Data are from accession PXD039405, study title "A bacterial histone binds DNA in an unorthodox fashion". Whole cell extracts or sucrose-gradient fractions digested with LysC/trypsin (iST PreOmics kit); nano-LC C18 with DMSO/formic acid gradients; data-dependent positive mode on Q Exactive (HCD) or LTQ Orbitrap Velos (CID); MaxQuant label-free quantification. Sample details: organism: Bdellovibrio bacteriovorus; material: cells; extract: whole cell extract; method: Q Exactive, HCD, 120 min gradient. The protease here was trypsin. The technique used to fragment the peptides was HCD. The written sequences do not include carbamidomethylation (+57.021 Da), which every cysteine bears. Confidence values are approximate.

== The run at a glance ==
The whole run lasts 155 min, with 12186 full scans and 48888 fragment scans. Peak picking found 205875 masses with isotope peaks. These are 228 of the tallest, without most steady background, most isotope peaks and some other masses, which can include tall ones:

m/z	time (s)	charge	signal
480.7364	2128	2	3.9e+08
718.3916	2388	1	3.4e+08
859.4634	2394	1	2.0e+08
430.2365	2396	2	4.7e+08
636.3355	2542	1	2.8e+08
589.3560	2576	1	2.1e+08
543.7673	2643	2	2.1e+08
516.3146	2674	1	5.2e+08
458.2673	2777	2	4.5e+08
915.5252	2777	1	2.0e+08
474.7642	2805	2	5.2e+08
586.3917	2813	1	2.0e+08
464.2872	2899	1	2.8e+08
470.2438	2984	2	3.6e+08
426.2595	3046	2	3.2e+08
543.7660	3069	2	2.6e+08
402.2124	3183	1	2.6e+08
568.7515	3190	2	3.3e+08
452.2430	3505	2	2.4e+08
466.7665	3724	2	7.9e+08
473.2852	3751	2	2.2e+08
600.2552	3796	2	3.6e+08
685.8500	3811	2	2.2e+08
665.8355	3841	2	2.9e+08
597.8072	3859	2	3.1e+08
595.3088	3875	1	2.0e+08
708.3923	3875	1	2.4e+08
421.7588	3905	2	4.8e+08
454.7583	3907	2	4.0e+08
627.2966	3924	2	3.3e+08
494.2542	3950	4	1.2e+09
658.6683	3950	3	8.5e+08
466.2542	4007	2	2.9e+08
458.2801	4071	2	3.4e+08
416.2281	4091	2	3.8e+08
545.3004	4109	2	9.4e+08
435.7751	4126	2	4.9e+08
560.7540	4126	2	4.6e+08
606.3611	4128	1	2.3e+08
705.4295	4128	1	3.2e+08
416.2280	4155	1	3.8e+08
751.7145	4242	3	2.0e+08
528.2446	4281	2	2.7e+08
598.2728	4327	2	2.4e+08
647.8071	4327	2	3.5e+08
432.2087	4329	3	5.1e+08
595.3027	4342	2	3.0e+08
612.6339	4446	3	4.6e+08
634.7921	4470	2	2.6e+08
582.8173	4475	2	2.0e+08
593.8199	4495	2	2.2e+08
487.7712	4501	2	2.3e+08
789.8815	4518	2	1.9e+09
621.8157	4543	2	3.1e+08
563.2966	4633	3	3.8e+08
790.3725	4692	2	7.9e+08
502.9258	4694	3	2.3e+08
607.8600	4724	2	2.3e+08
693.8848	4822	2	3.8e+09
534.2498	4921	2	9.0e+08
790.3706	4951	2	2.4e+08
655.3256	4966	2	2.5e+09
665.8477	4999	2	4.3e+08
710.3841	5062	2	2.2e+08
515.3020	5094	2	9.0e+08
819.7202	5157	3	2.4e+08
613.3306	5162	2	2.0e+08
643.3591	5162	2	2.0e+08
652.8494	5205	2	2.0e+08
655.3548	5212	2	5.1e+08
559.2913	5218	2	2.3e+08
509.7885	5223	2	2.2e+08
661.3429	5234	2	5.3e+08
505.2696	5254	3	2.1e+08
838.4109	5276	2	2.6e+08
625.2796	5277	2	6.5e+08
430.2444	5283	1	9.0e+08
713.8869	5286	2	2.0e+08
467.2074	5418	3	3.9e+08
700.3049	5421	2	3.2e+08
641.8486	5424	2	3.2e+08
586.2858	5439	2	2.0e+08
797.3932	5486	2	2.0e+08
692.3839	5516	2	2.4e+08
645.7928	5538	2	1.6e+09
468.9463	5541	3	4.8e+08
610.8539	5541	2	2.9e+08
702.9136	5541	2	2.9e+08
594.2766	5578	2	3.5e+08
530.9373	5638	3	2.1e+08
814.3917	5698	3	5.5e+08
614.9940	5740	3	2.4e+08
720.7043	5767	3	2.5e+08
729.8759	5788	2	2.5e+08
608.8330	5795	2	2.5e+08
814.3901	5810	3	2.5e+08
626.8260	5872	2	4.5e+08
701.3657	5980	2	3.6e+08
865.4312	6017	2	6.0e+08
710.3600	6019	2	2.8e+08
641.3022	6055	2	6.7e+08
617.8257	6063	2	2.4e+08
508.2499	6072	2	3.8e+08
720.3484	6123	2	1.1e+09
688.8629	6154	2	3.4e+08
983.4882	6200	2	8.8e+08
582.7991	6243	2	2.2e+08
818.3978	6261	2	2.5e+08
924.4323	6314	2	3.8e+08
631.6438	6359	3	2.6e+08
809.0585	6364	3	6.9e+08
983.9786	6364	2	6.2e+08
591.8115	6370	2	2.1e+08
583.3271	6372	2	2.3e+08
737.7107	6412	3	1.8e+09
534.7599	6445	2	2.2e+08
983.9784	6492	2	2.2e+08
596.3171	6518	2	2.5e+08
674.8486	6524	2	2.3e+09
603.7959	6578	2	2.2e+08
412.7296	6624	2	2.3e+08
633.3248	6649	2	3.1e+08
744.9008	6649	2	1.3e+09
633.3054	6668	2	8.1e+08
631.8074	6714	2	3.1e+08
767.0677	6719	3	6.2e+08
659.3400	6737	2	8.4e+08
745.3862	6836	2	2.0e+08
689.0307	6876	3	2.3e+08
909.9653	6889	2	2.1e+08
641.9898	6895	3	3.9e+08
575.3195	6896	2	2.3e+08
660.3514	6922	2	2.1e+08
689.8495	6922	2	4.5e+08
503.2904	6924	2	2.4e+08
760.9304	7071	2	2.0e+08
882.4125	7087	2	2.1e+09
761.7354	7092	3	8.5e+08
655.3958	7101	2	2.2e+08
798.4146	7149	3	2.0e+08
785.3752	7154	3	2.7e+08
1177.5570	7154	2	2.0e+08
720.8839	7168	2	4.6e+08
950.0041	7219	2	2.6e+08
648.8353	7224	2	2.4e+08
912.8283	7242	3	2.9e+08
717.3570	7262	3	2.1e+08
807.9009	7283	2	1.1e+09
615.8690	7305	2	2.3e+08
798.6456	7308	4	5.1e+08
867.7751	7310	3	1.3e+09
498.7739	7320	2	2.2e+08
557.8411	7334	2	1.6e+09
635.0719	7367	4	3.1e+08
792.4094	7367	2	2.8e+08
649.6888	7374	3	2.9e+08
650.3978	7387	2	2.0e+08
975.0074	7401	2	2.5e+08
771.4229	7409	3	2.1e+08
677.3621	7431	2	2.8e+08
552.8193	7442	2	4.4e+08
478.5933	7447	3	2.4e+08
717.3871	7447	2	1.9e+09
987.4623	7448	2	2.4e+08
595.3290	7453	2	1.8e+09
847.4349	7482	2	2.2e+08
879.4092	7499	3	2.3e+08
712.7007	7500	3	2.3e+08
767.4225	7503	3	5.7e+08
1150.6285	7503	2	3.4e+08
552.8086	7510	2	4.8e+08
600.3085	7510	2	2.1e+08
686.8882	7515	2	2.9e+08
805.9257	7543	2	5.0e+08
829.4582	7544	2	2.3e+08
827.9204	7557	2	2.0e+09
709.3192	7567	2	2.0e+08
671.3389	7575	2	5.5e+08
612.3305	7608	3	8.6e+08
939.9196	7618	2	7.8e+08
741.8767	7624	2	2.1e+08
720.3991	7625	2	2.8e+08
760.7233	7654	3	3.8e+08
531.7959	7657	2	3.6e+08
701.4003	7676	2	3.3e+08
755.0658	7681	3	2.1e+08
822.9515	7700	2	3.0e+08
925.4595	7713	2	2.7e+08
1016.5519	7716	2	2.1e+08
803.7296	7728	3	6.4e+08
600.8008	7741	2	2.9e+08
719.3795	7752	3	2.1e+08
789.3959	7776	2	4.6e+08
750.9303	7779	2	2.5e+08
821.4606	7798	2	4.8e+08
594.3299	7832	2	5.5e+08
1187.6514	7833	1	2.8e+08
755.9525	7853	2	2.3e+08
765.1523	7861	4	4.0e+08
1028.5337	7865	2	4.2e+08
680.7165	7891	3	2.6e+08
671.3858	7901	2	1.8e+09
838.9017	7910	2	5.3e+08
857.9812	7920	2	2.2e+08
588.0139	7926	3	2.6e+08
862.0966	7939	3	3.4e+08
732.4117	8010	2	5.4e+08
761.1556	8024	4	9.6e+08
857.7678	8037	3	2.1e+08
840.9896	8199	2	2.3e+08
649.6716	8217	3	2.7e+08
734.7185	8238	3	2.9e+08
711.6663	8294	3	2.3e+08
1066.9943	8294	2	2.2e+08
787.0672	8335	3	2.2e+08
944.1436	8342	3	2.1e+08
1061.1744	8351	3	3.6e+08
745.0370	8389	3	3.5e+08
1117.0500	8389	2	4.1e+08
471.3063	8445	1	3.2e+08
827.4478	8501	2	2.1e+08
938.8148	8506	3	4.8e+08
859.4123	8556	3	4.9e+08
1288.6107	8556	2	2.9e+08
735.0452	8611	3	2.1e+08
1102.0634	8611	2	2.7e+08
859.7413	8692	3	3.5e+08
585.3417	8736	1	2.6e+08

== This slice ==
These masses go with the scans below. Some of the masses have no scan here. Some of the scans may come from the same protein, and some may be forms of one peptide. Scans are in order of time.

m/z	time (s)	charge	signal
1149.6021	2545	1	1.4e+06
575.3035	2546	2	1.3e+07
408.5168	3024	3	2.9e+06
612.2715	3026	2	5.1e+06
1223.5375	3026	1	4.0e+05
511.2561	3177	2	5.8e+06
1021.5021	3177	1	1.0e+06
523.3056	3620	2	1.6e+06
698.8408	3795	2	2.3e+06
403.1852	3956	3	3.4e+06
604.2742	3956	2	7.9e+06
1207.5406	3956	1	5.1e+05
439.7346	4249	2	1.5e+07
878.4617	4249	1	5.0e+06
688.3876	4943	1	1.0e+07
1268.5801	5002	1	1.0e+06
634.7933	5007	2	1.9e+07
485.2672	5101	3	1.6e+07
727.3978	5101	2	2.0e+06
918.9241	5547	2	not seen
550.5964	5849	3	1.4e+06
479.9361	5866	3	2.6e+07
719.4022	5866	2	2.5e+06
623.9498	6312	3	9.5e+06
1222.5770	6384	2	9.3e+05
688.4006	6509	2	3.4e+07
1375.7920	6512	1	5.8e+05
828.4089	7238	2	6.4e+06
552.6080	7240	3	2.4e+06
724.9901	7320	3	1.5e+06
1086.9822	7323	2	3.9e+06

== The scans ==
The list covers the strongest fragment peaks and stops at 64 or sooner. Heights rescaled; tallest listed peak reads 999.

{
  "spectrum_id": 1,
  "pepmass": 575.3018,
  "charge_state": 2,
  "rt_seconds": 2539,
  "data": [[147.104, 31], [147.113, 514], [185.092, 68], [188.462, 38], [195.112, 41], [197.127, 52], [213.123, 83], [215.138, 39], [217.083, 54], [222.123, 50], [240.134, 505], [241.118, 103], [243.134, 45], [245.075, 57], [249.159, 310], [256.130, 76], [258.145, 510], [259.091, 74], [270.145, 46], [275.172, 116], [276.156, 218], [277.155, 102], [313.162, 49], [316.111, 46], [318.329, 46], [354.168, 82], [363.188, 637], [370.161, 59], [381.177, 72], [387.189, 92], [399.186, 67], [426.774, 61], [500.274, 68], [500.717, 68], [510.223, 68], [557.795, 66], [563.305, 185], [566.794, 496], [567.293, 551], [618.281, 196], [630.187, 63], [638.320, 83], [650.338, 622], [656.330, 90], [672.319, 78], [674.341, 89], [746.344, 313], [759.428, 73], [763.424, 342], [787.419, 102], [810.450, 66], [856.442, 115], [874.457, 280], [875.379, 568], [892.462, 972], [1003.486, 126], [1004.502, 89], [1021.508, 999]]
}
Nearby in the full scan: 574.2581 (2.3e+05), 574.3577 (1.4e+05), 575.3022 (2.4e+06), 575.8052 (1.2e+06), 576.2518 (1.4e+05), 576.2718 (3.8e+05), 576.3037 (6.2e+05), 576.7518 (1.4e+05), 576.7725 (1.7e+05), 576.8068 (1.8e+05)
Match: KEELSSISEK
Confidence in the match: 0.99
Other possibilities: none close
Source protein: Glycine--tRNA ligase (glyQS, Q6MNT9)
Fragment matches: {"y1": 147.113, "int. EL-CO": 215.138, "int. SE": 217.083, "b2-H2O": 240.134, "b2-NH3": 241.118, "int. EL": 243.134, "b2": 258.145, "int. EE": 259.091, "y2": 276.156, "y3": 363.188, "b3-NH3": 370.161, "b3": 387.189, "b4": 500.274, "y5": 563.305, "precursor-NH3 2+": 566.794, "precursor-NH3 2+ isotope": 567.293, "y6": 650.338, "b6-H2O": 656.330, "b6": 674.341, "a7": 759.428, "y7": 763.424, "b7": 787.419, "b8-H2O": 856.442, "b8": 874.457, "y8": 892.462, "b9": 1003.486, "y9": 1021.508}

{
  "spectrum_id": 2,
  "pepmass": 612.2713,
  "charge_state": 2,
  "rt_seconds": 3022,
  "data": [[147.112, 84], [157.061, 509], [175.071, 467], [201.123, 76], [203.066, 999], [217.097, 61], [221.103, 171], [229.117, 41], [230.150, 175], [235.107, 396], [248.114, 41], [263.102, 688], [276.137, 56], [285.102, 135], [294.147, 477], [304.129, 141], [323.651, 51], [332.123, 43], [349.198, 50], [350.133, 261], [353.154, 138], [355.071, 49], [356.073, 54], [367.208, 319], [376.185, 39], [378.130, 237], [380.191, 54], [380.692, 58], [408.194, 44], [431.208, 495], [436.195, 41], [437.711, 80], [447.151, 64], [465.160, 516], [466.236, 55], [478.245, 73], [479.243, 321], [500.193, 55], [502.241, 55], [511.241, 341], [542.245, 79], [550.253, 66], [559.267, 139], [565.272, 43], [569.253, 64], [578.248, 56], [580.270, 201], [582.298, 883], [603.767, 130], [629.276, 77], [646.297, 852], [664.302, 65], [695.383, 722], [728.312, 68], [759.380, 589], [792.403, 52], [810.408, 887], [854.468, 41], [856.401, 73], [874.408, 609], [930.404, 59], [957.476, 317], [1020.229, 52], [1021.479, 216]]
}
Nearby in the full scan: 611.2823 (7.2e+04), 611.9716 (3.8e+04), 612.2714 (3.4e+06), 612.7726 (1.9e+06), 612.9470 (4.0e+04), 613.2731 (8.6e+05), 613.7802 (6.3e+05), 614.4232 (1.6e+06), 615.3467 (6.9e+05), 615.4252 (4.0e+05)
Match: SDFDLSQHM(ox)K
Confidence in the match: 0.99
Other possibilities: none close
Source protein: Glycine--tRNA ligase (glyQS, Q6MNT9)
Fragment matches: {"y1": 147.112, "a2": 175.071, "int. LS": 201.123, "b2": 203.066, "int. DL": 229.117, "y2-CH4SO": 230.150, "int. DF-CO": 235.107, "int. DF": 263.102, "y2-H2O": 276.137, "int. HM(ox)": 285.102, "y2": 294.147, "y5 2+": 323.651, "b3-H2O": 332.123, "b3": 350.133, "int. SQH": 353.154, "y3-CH4SO": 367.208, "int. FDL": 376.185, "int. DFD": 378.130, "y6 2+": 380.191, "y3": 431.208, "y7 2+": 437.711, "b4-H2O": 447.151, "b4": 465.160, "y8-CH4SO 2+": 479.243, "int. SQHM(ox)": 500.193, "y8-H2O 2+": 502.241, "y8 2+": 511.241, "y4-NH3": 542.245, "a5": 550.253, "y4": 559.267, "b5": 578.248, "precursor-CH4SO 2+": 580.270, "y5-CH4SO": 582.298, "y5-NH3": 629.276, "y5": 646.297, "y6-CH4SO": 695.383, "y6": 759.380, "y7-CH4SO": 810.408, "y7-H2O": 856.401, "y7": 874.408, "b8": 930.404, "y8-CH4SO": 957.476, "y8": 1021.479}

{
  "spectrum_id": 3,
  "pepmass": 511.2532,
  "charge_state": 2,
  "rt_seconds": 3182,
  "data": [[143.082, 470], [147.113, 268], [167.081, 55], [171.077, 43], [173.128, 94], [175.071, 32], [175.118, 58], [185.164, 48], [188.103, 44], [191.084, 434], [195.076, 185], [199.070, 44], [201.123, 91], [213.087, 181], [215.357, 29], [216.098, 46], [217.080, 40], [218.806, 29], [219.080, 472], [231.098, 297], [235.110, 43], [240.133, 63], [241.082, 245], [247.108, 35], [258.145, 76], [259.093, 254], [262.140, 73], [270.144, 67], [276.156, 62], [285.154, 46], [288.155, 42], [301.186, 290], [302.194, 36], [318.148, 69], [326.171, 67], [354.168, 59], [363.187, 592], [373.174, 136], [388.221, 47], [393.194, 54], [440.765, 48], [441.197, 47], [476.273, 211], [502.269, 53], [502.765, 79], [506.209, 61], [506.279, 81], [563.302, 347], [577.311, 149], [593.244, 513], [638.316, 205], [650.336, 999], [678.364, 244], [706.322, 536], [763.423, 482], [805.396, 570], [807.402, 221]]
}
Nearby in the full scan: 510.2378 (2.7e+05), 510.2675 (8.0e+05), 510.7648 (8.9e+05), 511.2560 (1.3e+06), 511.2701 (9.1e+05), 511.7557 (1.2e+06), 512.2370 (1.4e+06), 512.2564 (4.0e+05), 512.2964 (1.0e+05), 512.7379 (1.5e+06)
Compared with scan 1, the neutral mass is about 128.10 Da lighter. The peaks in common include scan 1's y1, y2, y3, y5, y6 and y7. Moved by the same mass: scan 1's b3 to 259.093 (b2 here).
Match: EELSSISEK
Confidence in the match: 0.90
Other possibilities: none close
Source protein: Glycine--tRNA ligase (glyQS, Q6MNT9)
Fragment matches: {"y1": 147.113, "a2": 231.098, "b2-H2O": 241.082, "y2-H2O": 258.145, "b2": 259.093, "int. LSS-H2O": 270.144, "y2": 276.156, "int. LSS": 288.155, "b3-H2O": 354.168, "y3": 363.187, "b4-H2O": 441.197, "y4": 476.273, "y5": 563.302, "y6": 650.336, "y7": 763.423}

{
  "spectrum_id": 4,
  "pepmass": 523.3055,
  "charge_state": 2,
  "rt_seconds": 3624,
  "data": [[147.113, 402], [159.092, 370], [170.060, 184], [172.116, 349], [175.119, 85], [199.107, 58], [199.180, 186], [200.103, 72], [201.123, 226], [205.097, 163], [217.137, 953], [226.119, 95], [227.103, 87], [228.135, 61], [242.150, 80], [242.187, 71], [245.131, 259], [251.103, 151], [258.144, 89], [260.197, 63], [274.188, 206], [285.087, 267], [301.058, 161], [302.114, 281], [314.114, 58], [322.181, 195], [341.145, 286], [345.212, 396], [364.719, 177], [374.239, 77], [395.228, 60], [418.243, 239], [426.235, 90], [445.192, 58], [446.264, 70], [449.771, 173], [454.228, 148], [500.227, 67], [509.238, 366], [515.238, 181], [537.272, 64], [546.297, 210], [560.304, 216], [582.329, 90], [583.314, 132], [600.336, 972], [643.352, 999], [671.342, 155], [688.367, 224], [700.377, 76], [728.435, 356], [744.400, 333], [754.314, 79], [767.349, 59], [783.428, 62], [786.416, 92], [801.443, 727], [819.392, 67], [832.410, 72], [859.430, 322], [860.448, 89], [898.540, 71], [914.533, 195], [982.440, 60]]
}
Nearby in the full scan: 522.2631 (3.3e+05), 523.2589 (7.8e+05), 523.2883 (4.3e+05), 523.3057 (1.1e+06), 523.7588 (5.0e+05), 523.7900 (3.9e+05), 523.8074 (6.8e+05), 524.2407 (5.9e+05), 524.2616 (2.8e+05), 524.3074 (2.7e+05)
Match: FGIKPENLK
Confidence in the match: 0.99
Other possibilities: none close
Source protein: Glycine--tRNA ligase (glyQS, Q6MNT9)
Fragment matches: {"y1": 147.113, "b2": 205.097, "y2-H2O": 242.187, "y2": 260.197, "int. PEN": 341.145, "y6 2+": 364.719, "y3": 374.239, "y8 2+": 449.771, "int. PENL": 454.228, "y5-H2O": 582.329, "y5-NH3": 583.314, "y5": 600.336, "y6": 728.435, "b7": 786.416, "y8": 898.540}

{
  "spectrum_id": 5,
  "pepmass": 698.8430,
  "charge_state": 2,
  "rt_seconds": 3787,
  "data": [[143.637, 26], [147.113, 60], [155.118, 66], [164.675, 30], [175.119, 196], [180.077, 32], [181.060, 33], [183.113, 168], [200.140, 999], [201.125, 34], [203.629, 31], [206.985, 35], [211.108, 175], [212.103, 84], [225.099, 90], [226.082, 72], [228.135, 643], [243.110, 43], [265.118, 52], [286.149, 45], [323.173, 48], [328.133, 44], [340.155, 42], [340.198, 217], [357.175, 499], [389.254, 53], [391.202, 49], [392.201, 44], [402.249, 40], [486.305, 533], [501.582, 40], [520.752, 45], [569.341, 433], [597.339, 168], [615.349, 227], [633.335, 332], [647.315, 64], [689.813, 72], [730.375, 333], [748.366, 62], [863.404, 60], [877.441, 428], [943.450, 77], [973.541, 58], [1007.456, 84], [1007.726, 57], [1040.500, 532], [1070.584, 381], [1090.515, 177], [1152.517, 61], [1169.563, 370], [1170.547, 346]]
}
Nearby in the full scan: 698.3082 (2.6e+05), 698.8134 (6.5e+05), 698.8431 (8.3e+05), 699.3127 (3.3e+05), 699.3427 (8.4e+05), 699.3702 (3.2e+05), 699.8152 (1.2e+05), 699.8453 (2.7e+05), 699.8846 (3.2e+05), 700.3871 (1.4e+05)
Match: NLEYFDEPNKK
Confidence in the match: 0.99
Other possibilities: none close
Source protein: Glycine--tRNA ligase (glyQS, Q6MNT9)
Fragment matches: {"y1": 147.113, "a2": 200.140, "b2-NH3": 211.108, "int. PN": 212.103, "b2": 228.135, "b3-NH3": 340.155, "int. PNK": 340.198, "b3": 357.175, "y3": 389.254, "y4": 486.305, "y8 2+": 520.752, "y5-H2O": 597.339, "y5": 615.349, "y6": 730.375, "y7": 877.441, "y8": 1040.500, "y9-NH3": 1152.517, "y9": 1169.563}

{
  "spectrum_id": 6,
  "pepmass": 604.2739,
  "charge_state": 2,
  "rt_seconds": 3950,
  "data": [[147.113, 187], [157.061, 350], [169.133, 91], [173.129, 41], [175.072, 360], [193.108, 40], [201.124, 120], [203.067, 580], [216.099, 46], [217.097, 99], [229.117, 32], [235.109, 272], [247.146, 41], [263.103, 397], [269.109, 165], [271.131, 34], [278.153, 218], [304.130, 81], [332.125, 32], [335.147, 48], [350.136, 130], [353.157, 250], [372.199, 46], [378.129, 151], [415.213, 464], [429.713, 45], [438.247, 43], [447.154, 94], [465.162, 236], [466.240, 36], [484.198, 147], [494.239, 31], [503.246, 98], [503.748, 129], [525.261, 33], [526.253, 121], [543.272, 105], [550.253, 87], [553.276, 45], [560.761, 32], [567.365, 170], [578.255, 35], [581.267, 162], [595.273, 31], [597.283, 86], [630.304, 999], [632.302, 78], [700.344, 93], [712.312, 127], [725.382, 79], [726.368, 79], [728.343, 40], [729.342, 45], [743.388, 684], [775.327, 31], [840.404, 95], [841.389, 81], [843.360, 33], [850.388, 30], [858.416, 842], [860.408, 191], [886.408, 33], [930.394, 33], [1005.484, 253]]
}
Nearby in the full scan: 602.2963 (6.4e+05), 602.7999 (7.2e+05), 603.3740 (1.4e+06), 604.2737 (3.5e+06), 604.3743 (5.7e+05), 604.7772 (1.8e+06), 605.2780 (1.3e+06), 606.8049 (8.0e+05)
Compared with scan 2, this peptide measures about 15.99 Da lighter. Shared peaks include scan 2's b2, b3, b4, b8 and y1. Moved by the same mass: scan 2's y2 to 278.153, y3 to 415.213, y4 to 543.272, y5 to 630.304, y6 to 743.388.
Match: SDFDLSQHMK
Confidence in the match: 0.99
Other possibilities: none close
Source protein: Glycine--tRNA ligase (glyQS, Q6MNT9)
Fragment matches: {"y1": 147.113, "int. LS-CO": 173.129, "a2": 175.072, "int. LS": 201.124, "b2": 203.067, "int. SQ": 216.099, "int. DL": 229.117, "int. DF-CO": 235.109, "int. DF": 263.103, "int. HM": 269.109, "y2": 278.153, "b3-H2O": 332.125, "int. SQH-H2O": 335.147, "b3": 350.136, "int. SQH": 353.157, "y6 2+": 372.199, "int. DFD": 378.129, "y3": 415.213, "y7 2+": 429.713, "b4-H2O": 447.154, "b4": 465.162, "int. LSQH": 466.240, "int. SQHM": 484.198, "y8-H2O 2+": 494.239, "y8 2+": 503.246, "y4-H2O": 525.261, "y4": 543.272, "y9 2+": 560.761, "precursor-H2O 2+": 595.273, "y5": 630.304, "y6-H2O": 725.382, "y6-NH3": 726.368, "y6": 743.388, "b7-H2O": 775.327, "y7-H2O": 840.404, "y7-NH3": 841.389, "y7": 858.416, "b8": 930.394, "y8": 1005.484}

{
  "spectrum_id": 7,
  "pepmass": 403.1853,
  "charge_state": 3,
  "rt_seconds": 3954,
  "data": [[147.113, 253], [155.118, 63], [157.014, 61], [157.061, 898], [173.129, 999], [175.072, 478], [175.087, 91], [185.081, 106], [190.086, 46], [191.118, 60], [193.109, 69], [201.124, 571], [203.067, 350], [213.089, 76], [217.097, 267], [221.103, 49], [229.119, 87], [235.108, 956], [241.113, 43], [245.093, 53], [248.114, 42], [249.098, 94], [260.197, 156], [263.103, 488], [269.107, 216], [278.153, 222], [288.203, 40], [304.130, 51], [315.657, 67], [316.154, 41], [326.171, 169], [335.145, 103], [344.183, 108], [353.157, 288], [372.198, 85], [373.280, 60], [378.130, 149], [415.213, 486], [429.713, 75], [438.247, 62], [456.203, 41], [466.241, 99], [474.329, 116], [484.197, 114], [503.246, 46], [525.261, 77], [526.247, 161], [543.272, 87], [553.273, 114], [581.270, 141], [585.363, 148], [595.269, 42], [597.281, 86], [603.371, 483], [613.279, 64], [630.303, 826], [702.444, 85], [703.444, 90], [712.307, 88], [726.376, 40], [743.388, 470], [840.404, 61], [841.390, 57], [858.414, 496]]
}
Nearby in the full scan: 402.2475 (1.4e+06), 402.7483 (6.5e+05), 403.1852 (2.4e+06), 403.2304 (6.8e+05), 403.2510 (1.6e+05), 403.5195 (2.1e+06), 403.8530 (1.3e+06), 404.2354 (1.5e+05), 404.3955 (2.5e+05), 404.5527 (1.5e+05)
The same neutral mass as scan 6, at another charge and at about the same time. The peaks in common include scan 6's y3, y4, y5, y6, y6 2+, y7, y7 2+ and y8 2+.
Match: SDFDLSQHMK
Confidence in the match: 0.99
Other possibilities: none close
Source protein: Glycine--tRNA ligase (glyQS, Q6MNT9)
Fragment matches: {"y1": 147.113, "a2": 175.072, "b2": 203.067, "y2": 278.153, "y5 2+": 315.657, "int. SQH-H2O": 335.145, "int. SQH": 353.157, "y6 2+": 372.198, "int. DFD": 378.130, "y3": 415.213, "y7 2+": 429.713, "int. LSQH": 466.241, "int. SQHM": 484.197, "y8 2+": 503.246, "y4-H2O": 525.261, "y4-NH3": 526.247, "y4": 543.272, "y5-NH3": 613.279, "y5": 630.303, "y6": 743.388, "y7-H2O": 840.404, "y7-NH3": 841.390, "y7": 858.414}
Probable second peptide in the scan: TVETLLK [z=2] - b2 201.124, y2 260.197, y3 373.280, y4 474.329, y5 603.371, y6 702.444

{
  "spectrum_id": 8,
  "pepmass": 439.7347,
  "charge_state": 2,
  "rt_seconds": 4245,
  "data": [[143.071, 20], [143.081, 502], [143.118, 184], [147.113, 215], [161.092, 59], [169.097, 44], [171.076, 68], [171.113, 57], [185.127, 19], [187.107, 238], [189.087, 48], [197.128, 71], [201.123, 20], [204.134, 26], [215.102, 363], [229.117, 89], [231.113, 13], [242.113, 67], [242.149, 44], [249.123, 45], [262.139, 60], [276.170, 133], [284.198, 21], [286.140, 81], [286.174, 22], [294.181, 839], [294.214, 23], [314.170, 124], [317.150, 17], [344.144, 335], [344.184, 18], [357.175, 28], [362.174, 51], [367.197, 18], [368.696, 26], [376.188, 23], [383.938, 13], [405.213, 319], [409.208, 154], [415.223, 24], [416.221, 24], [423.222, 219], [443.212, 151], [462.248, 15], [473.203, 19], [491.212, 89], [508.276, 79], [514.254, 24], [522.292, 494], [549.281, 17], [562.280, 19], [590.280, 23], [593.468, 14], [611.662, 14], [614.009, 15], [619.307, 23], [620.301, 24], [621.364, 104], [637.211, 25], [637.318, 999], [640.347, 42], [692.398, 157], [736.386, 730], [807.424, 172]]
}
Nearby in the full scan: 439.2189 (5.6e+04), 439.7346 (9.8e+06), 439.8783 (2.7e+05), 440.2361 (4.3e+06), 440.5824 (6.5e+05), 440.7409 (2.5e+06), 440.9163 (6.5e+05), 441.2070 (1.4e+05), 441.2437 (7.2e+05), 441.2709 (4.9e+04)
Match: AAVDVEFK
Confidence in the match: 0.99
Other possibilities: none close
Source protein: Glycine--tRNA ligase (glyQS, Q6MNT9)
Fragment matches: {"b2": 143.081, "int. AV-CO": 143.118, "y1": 147.113, "int. AV": 171.113, "int. VD-CO": 187.107, "int. VE-CO": 201.123, "int. VD": 215.102, "int. VE": 229.117, "b3": 242.149, "y2-H2O": 276.170, "int. AVD": 286.140, "y2": 294.181, "int. VDV": 314.170, "int. DVE": 344.144, "b4": 357.175, "y6 2+": 368.696, "int. VEF": 376.188, "y3-H2O": 405.213, "y3": 423.222, "int. VDVE": 443.212, "int. DVEF": 491.212, "y4": 522.292, "y5-H2O": 619.307, "y5": 637.318, "y6": 736.386, "y7": 807.424}

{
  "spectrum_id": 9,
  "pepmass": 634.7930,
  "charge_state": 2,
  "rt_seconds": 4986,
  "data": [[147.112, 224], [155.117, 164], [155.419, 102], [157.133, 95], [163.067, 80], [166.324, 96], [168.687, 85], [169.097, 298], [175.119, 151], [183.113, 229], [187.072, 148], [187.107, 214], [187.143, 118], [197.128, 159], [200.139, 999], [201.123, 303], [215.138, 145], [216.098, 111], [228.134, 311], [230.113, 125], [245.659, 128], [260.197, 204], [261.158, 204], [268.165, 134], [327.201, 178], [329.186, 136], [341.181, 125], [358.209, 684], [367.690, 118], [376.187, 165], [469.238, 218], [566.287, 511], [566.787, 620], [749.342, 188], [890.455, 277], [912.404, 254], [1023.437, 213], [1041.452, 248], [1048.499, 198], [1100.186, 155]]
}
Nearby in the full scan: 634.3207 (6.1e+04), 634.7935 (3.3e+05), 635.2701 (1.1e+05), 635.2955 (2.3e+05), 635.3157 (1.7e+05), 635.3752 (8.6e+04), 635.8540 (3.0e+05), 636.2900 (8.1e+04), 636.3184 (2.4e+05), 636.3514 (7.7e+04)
Compared with scan 5, this peptide measures about 128.10 Da lighter. Recurring here: scan 5's b2 and y1. Shifted by that mass: scan 5's y3 to 261.158 (y2 here), y4 to 358.209 (y3 here), y7 to 749.342 (y6 here), y8 to 912.404 (y7 here), y9 to 1041.452 (y8 here).
Match: NLEYFDEPNK
Confidence in the match: 0.99
Other possibilities: none close
Source protein: Glycine--tRNA ligase (glyQS, Q6MNT9)
Fragment matches: {"y1": 147.112, "a2": 200.139, "b2": 228.134, "y2": 261.158, "a3": 329.186, "y3-NH3": 341.181, "y3": 358.209, "y4-H2O": 469.238, "y6": 749.342, "y7": 912.404, "y8-H2O": 1023.437, "y8": 1041.452}

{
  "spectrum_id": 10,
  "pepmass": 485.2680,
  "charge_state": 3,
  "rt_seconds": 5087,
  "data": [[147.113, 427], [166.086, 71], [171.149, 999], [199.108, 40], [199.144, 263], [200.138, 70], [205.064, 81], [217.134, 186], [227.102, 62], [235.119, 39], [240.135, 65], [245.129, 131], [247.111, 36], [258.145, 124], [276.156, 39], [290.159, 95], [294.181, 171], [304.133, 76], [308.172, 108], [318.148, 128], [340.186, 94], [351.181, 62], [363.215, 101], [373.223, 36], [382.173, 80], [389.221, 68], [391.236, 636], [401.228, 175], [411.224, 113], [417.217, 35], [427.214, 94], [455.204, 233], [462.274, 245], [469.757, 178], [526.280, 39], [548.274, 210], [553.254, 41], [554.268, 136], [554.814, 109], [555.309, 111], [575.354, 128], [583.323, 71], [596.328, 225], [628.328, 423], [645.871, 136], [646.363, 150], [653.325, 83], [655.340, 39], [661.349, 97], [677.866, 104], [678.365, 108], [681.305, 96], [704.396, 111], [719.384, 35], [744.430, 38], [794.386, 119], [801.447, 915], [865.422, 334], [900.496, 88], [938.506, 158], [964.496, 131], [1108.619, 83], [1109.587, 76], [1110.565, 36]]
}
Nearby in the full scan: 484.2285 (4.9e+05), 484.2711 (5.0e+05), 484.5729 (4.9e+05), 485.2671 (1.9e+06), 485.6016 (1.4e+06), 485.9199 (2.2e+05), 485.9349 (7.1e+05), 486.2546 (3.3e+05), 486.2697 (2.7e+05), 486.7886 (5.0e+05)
Match: VVM(ox)GLHPEIAPFK
Confidence in the match: 0.99
Other possibilities: none close
Source protein: Glycine--tRNA ligase (glyQS, Q6MNT9)
Fragment matches: {"y1": 147.113, "a2": 171.149, "int. PE-CO": 199.108, "b2": 199.144, "int. M(ox)G": 205.064, "int. PF-CO": 217.134, "int. PE": 227.102, "int. HP": 235.119, "int. PF": 245.129, "int. VM(ox)": 247.111, "y2": 294.181, "int. VM(ox)G": 304.133, "int. GLH": 308.172, "int. M(ox)GL": 318.148, "int. PEI": 340.186, "y3-H2O": 373.223, "y3": 391.236, "y7 2+": 401.228, "int. PEIA": 411.224, "int. VM(ox)GL": 417.217, "int. M(ox)GLH": 455.204, "y4": 462.274, "y8 2+": 469.757, "y10 2+": 554.814, "y5": 575.354, "y11-CH4SO 2+": 596.328, "y11 2+": 628.328, "int. PEIAPF": 655.340, "y12 2+": 677.866, "y12 2+ isotope": 678.365, "y6": 704.396, "y7": 801.447, "y8": 938.506, "y10": 1108.619}

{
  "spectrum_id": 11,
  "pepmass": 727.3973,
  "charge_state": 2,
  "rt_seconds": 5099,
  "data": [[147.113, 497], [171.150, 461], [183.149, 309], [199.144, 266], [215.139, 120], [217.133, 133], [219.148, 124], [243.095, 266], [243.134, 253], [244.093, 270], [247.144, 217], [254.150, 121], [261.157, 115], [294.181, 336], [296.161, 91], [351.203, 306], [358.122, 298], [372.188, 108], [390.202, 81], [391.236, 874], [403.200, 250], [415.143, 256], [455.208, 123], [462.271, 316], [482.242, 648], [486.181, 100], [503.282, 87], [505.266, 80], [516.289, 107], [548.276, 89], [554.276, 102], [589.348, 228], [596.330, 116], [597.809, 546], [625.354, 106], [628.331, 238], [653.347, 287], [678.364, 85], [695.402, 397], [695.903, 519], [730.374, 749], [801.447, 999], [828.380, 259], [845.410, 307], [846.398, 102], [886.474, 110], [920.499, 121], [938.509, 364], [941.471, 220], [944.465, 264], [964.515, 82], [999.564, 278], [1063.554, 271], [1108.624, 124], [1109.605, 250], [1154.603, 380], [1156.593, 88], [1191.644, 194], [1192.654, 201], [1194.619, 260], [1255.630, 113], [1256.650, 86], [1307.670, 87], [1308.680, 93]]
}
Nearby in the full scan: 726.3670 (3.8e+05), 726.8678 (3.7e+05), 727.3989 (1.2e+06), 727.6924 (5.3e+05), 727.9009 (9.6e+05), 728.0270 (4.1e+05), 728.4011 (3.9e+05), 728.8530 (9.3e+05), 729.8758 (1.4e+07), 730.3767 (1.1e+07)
Same neutral mass as scan 10, at another charge and at about the same time. The peaks in common include scan 10's y1, y2, y3, y4, y7, y8, y10 and y11 2+.
Match: VVM(ox)GLHPEIAPFK
Confidence in the match: 0.99
Other possibilities: none close
Source protein: Glycine--tRNA ligase (glyQS, Q6MNT9)
Fragment matches: {"y1": 147.113, "a2": 171.150, "b2": 199.144, "y2": 294.181, "y3": 391.236, "b4": 403.200, "int. M(ox)GLH": 455.208, "y4": 462.271, "b5": 516.289, "b6-CH4SO": 589.348, "y11-CH4SO 2+": 596.330, "a6": 625.354, "y11 2+": 628.331, "b6": 653.347, "precursor-CH4SO 2+": 695.402, "precursor-CH4SO 2+ isotope": 695.903, "y7": 801.447, "y8-H2O": 920.499, "y8": 938.509, "b10-CH4SO": 999.564, "b10": 1063.554, "y10": 1108.624, "y11": 1255.630, "b12": 1307.670, "b12 isotope": 1308.680}

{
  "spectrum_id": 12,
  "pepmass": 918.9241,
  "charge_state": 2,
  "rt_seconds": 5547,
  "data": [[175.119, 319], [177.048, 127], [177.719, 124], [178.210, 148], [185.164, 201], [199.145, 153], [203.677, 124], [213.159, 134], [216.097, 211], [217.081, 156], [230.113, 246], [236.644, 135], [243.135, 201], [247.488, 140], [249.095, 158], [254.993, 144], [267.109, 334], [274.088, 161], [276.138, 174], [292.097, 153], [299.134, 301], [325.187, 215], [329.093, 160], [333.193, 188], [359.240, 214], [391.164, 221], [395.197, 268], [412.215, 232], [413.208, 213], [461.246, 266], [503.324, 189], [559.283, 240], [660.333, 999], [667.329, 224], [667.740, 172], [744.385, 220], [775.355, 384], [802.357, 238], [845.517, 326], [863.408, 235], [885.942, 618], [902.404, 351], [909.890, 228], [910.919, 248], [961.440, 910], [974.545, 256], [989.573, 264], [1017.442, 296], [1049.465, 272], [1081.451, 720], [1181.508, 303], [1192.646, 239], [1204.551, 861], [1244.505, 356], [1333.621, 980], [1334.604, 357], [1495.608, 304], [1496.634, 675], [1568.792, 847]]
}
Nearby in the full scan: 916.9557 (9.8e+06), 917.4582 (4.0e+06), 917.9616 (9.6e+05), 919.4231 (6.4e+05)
Match: VSGM(ox)IESGVWDTPESAR
Confidence in the match: 0.99
Other possibilities: none close
Source protein: Uncharacterized protein (Bd0117, Q6MRG8)
Fragment matches: {"y1": 175.119, "int. SGM(ox)-H2O": 274.088, "int. SGM(ox)": 292.097, "y3": 333.193, "b4": 391.164, "y5": 559.283, "y6": 660.333, "y7": 775.355, "y8": 961.440, "y11": 1204.551, "y12": 1333.621}

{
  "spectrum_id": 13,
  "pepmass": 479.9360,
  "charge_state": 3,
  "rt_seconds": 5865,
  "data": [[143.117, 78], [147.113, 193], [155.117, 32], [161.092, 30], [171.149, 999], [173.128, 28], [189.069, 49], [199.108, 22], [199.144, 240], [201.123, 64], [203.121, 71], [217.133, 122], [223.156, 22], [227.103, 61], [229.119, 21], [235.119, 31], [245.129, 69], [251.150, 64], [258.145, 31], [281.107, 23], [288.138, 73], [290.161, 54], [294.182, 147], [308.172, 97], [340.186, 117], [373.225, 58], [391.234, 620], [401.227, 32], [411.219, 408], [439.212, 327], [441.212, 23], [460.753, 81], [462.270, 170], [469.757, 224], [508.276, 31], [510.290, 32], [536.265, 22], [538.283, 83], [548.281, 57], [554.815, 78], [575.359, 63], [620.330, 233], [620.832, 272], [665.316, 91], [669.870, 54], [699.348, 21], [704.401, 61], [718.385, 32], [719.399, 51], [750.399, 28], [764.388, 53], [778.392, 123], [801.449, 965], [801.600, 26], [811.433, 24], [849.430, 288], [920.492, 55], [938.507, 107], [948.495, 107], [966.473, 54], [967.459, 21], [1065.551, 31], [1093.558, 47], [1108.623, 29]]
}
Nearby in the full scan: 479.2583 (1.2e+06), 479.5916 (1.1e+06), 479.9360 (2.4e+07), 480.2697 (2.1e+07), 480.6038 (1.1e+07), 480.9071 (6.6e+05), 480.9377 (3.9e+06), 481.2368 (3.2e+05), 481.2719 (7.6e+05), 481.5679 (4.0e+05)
Relative to scan 11, this peptide measures about 15.99 Da lighter. The peaks in common include that scan's b2, y1, y2, y3, y4, y7, y8 and y10. Shifted by that mass, divided by the ion's charge: that scan's y11 2+ to 620.330.
Match: VVMGLHPEIAPFK
Confidence in the match: 0.99
Other possibilities: none close
Source protein: Glycine--tRNA ligase (glyQS, Q6MNT9)
Fragment matches: {"y1": 147.113, "a2": 171.149, "int. MG": 189.069, "int. PE-CO": 199.108, "b2": 199.144, "int. PF-CO": 217.133, "int. LH-CO": 223.156, "int. PE": 227.103, "int. HP": 235.119, "int. PF": 245.129, "int. LH": 251.150, "int. VMG": 288.138, "y2": 294.182, "int. GLH": 308.172, "int. PEI": 340.186, "y3-H2O": 373.225, "y3": 391.234, "y7 2+": 401.227, "int. MGLH": 439.212, "y8-H2O 2+": 460.753, "y4": 462.270, "y8 2+": 469.757, "int. PEIAP": 508.276, "y10 2+": 554.815, "y5": 575.359, "y11 2+": 620.330, "y11 2+ isotope": 620.832, "y12 2+": 669.870, "y6": 704.401, "precursor 2+": 719.399, "y7": 801.449, "y8-H2O": 920.492, "y8": 938.507, "y10": 1108.623}

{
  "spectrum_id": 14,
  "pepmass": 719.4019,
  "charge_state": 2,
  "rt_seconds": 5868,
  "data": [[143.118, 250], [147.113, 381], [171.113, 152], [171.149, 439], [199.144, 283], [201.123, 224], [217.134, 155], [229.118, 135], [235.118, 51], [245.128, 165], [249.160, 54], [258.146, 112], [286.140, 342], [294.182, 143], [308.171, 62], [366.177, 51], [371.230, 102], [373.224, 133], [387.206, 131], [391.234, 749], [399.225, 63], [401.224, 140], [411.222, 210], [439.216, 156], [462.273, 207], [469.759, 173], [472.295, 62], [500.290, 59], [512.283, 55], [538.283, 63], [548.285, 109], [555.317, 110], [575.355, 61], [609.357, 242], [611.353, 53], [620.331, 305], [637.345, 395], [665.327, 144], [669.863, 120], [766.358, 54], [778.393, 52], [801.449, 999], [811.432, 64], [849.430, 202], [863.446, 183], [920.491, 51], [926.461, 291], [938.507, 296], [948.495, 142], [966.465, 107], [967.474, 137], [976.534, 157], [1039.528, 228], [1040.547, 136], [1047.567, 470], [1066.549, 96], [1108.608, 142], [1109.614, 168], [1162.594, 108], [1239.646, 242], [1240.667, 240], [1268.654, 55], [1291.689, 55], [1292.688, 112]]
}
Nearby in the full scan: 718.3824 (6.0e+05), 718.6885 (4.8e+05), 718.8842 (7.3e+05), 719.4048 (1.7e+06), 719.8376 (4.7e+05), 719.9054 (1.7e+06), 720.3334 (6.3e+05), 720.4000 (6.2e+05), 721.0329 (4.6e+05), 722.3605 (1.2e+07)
Same neutral mass as scan 13, at another charge and at about the same time. The peaks in common include scan 13's y5, y7, y7 2+, y8, y8 2+, y10, y11 2+ and y12 2+.
Match: VVMGLHPEIAPFK
Confidence in the match: 0.99
Other possibilities: none close
Source protein: Glycine--tRNA ligase (glyQS, Q6MNT9)
Fragment matches: {"int. GL-CO": 143.118, "y1": 147.113, "int. GL": 171.113, "a2": 171.149, "b2": 199.144, "int. PF-CO": 217.134, "int. HP": 235.118, "int. PF": 245.128, "y2": 294.182, "int. GLH": 308.171, "y3-H2O": 373.224, "b4": 387.206, "y3": 391.234, "y7 2+": 401.224, "int. PEIA": 411.222, "int. MGLH": 439.216, "y4": 462.273, "y8 2+": 469.759, "a5": 472.295, "b5": 500.290, "y5": 575.355, "a6": 609.357, "y11 2+": 620.331, "b6": 637.345, "y12 2+": 669.863, "y7": 801.449, "b8": 863.446, "y8-H2O": 920.491, "y8": 938.507, "b9": 976.534, "b10": 1047.567, "y10": 1108.608, "y10 isotope": 1109.614, "y11": 1239.646, "b12": 1291.689}

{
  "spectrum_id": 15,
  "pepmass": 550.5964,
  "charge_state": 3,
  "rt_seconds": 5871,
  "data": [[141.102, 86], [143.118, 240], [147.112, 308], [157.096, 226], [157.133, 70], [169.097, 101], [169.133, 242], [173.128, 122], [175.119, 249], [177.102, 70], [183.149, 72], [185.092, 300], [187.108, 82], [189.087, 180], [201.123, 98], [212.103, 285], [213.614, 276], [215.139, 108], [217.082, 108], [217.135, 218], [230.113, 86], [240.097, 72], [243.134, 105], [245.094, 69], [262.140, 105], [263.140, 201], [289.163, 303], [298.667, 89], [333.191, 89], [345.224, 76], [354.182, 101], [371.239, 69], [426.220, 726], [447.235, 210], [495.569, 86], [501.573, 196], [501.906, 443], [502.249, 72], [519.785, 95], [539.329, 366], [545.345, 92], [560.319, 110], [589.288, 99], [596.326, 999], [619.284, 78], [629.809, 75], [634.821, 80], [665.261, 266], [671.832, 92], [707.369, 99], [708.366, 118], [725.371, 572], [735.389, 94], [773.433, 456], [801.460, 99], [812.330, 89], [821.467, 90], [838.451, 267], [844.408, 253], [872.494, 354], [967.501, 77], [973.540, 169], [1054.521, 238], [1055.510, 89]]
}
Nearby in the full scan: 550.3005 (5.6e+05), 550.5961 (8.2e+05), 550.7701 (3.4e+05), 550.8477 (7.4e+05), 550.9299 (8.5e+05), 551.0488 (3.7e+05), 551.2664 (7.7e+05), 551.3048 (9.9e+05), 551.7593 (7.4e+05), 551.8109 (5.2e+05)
Match: FPM(ox)GFSELEGIHNR
Confidence in the match: 0.90
Other possibilities: FPMGYSELEGIHNR (prob. 0.05)
Source protein: Glycine--tRNA ligase (glyQS, Q6MNT9)
Fragment matches (top candidate): {"y1": 175.119, "y3 2+": 213.614, "a2": 217.135, "y2": 289.163, "y5 2+": 298.667, "y6-H2O 2+": 354.182, "y3": 426.220, "y13 3+": 501.573, "y5": 596.326, "b6-CH4SO": 619.284, "y11 2+": 629.809, "int. PM(ox)GFSE": 665.261, "y6": 725.371, "b7": 812.330, "y7": 838.451, "y8": 967.501, "y9": 1054.521}

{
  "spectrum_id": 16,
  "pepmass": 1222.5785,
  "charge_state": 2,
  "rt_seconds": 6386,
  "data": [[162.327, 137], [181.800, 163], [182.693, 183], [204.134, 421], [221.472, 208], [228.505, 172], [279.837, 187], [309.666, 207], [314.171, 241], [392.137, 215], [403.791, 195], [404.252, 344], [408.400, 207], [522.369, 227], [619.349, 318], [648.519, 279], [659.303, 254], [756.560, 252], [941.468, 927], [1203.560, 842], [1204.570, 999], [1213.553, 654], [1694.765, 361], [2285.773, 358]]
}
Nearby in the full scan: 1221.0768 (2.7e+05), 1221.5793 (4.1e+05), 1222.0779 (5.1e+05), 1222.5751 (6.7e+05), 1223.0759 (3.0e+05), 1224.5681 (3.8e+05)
Match: LRDQLAEDFDVNYDESQSIGK as its M+2 isotope
Confidence in the match: 0.90
Other possibilities: none close
Source protein: Glycine--tRNA ligase (glyQS, Q6MNT9)
Fragment matches: {"y2": 204.134, "int. LAE": 314.171, "y4": 404.252, "y6": 619.349, "b8": 941.468, "b10": 1203.560, "b10 isotope": 1204.570, "b14": 1694.765}

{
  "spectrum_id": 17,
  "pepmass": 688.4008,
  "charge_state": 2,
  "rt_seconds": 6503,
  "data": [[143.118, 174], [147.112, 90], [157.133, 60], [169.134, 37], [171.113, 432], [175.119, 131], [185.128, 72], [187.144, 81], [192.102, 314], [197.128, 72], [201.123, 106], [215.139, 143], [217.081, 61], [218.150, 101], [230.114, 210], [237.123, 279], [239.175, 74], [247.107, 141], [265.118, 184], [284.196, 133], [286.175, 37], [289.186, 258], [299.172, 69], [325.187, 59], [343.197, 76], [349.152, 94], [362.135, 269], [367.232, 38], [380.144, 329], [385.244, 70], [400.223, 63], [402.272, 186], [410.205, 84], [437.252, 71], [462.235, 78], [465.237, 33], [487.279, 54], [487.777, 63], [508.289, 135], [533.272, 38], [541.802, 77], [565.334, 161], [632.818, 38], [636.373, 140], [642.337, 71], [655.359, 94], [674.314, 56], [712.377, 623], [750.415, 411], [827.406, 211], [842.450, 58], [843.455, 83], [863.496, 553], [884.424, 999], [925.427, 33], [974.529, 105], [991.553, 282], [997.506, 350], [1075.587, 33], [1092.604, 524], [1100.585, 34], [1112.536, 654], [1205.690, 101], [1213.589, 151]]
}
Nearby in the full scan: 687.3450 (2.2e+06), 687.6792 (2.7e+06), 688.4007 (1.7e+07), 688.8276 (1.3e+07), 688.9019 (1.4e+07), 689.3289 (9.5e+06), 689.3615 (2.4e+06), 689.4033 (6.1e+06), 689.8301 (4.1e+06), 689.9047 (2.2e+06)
Match: VAITQLNAYIAAK
Confidence in the match: 0.99
Other possibilities: none close
Source protein: Glycine--tRNA ligase (glyQS, Q6MNT9)
Fragment matches: {"a2": 143.118, "y1": 147.112, "b2": 171.113, "y2-NH3": 201.123, "y2": 218.150, "b3": 284.196, "int. AIT": 286.175, "y3": 289.186, "int. LNA": 299.172, "int. ITQ-H2O": 325.187, "int. ITQ": 343.197, "int. NAY": 349.152, "b4-H2O": 367.232, "b4": 385.244, "y4": 402.272, "int. LNAY": 462.235, "y5": 565.334, "y6": 636.373, "y7": 750.415, "y8": 863.496, "b9": 974.529, "y9": 991.553, "y10-NH3": 1075.587, "y10": 1092.604, "y11": 1205.690}
Probable second peptide in the scan: YTDLGDGFAYVR [z=2] - y1 175.119, b2 265.118, b3 380.144, y3 437.252, y4 508.289, y5 655.359, y6 712.377, y7 827.406, y8 884.424, y9 997.506, y10 1112.536, y11 1213.589

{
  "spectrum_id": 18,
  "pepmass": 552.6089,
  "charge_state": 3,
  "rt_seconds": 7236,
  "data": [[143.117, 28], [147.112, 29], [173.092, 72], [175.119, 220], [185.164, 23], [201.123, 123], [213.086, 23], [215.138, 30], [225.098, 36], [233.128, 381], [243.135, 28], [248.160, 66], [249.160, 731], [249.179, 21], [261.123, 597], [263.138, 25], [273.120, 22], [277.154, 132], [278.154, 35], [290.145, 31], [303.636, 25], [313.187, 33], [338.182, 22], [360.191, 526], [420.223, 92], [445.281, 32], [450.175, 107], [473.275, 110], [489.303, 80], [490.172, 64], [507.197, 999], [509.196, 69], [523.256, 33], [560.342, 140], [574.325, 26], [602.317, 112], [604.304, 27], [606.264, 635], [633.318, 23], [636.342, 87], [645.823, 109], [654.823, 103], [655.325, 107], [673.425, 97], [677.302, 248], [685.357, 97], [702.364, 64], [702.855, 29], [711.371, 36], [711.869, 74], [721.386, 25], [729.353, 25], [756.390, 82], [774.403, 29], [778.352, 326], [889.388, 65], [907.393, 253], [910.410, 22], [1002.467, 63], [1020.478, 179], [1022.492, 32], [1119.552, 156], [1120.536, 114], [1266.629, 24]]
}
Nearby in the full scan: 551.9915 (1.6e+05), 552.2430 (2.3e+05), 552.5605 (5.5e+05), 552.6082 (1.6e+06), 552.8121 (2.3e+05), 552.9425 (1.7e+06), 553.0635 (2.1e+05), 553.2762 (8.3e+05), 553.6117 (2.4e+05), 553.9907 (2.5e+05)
Match: YIPYVIETAVGCDR
Confidence in the match: 0.99
Other possibilities: none close
Source protein: Glycine--tRNA ligase (glyQS, Q6MNT9)
Fragment matches: {"int. TA": 173.092, "y1": 175.119, "int. IE-CO": 215.138, "int. PY-CO": 233.128, "int. IE": 243.135, "a2": 249.160, "int. PY": 261.123, "int. YV": 263.138, "y2-NH3": 273.120, "b2": 277.154, "y2": 290.145, "y5 2+": 303.636, "int. PYV": 360.191, "y3": 450.175, "int. IPYV": 473.275, "y4-NH3": 490.172, "y4": 507.197, "int. PYVIE": 602.317, "y5": 606.264, "b5": 636.342, "y6": 677.302, "y7": 778.352, "y8-H2O": 889.388, "y8": 907.393, "y9-H2O": 1002.467, "y9": 1020.478, "y10": 1119.552}

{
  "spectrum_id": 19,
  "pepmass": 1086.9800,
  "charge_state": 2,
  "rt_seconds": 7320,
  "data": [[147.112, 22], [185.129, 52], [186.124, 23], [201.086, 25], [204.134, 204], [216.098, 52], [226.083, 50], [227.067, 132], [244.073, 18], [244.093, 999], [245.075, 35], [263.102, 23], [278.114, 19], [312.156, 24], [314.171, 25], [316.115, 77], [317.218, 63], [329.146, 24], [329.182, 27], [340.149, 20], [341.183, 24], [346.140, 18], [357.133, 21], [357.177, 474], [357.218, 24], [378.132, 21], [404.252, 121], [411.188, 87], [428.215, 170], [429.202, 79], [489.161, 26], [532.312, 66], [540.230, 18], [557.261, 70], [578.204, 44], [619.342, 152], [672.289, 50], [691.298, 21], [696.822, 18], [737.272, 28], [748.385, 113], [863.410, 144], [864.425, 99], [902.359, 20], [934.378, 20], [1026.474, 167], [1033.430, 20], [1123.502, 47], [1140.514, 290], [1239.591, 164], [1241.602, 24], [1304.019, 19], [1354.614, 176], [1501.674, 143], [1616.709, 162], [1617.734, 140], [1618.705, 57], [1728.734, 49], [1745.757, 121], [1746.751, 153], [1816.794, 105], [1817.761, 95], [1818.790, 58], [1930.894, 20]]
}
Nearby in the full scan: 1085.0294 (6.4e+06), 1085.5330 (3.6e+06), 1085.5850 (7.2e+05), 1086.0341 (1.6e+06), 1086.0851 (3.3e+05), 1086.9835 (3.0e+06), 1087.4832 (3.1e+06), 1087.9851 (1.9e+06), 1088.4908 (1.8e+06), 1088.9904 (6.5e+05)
Match: DQLAEDFDVNYDESQSIGK
Confidence in the match: 0.99
Other possibilities: none close
Source protein: Glycine--tRNA ligase (glyQS, Q6MNT9)
Fragment matches: {"y1": 147.112, "int. LA": 185.129, "y2-H2O": 186.124, "int. AE": 201.086, "y2": 204.134, "a2": 216.098, "b2-H2O": 226.083, "b2-NH3": 227.067, "b2": 244.093, "int. DF": 263.102, "int. NY": 278.114, "int. LAE": 314.171, "int. AED": 316.115, "y3": 317.218, "int. DVN": 329.146, "a3": 329.182, "b3-NH3": 340.149, "b3": 357.177, "int. DFD": 378.132, "y4": 404.252, "b4-NH3": 411.188, "b4": 428.215, "y5": 532.312, "b5-NH3": 540.230, "b5": 557.261, "y6": 619.342, "b6": 672.289, "y7": 748.385, "y8": 863.410, "b8": 934.378, "y9": 1026.474, "y10-NH3": 1123.502, "y10": 1140.514, "y11": 1239.591, "y12": 1354.614, "y13": 1501.674, "y14": 1616.709, "y15-NH3": 1728.734, "y15": 1745.757, "y15 isotope": 1746.751, "y16": 1816.794}

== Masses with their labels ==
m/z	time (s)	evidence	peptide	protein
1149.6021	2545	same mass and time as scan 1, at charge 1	KEELSSISEK	glyQS
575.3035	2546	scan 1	KEELSSISEK	glyQS
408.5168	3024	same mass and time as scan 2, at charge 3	SDFDLSQHM(ox)K	glyQS
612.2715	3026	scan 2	SDFDLSQHM(ox)K	glyQS
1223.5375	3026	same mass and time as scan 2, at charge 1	SDFDLSQHM(ox)K	glyQS
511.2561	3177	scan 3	EELSSISEK	glyQS
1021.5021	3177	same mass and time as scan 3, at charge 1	EELSSISEK	glyQS
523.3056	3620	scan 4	FGIKPENLK	glyQS
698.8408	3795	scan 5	NLEYFDEPNKK	glyQS
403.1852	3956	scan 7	SDFDLSQHMK	glyQS
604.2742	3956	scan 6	SDFDLSQHMK	glyQS
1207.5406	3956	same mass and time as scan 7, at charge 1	SDFDLSQHMK	glyQS
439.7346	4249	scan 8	AAVDVEFK	glyQS
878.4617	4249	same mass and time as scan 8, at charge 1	AAVDVEFK	glyQS
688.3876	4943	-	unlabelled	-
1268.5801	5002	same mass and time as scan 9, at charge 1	NLEYFDEPNK	glyQS
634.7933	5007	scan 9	NLEYFDEPNK	glyQS
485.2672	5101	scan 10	VVM(ox)GLHPEIAPFK	glyQS
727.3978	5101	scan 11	VVM(ox)GLHPEIAPFK	glyQS
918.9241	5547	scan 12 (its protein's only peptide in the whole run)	VSGM(ox)IESGVWDTPESAR	Uncharacterized protein (Q6MRG8) (rests on one peptide)
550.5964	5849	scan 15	FPM(ox)GFSELEGIHNR	glyQS
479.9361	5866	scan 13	VVMGLHPEIAPFK	glyQS
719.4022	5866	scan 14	VVMGLHPEIAPFK	glyQS
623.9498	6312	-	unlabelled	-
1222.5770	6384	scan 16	LRDQLAEDFDVNYDESQSIGK as its M+2 isotope	glyQS
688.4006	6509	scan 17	VAITQLNAYIAAK	glyQS
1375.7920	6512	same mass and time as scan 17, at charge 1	VAITQLNAYIAAK	glyQS
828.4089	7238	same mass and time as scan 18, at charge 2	YIPYVIETAVGCDR	glyQS
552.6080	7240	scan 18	YIPYVIETAVGCDR	glyQS
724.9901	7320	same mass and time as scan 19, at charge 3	DQLAEDFDVNYDESQSIGK	glyQS
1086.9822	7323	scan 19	DQLAEDFDVNYDESQSIGK	glyQS

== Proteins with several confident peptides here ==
- Scans 1, 2, 3, 4, 5, 6, 7, 8, 9, 10, 11, 13, 14, 15, 16, 17, 18 and 19: 13 peptides of Glycine--tRNA ligase (glyQS, Q6MNT9). These scans cover residues 230-238, 251-282, 287-297, 299-312, 338-350, 359-389 and 428-440 of its 446 residues.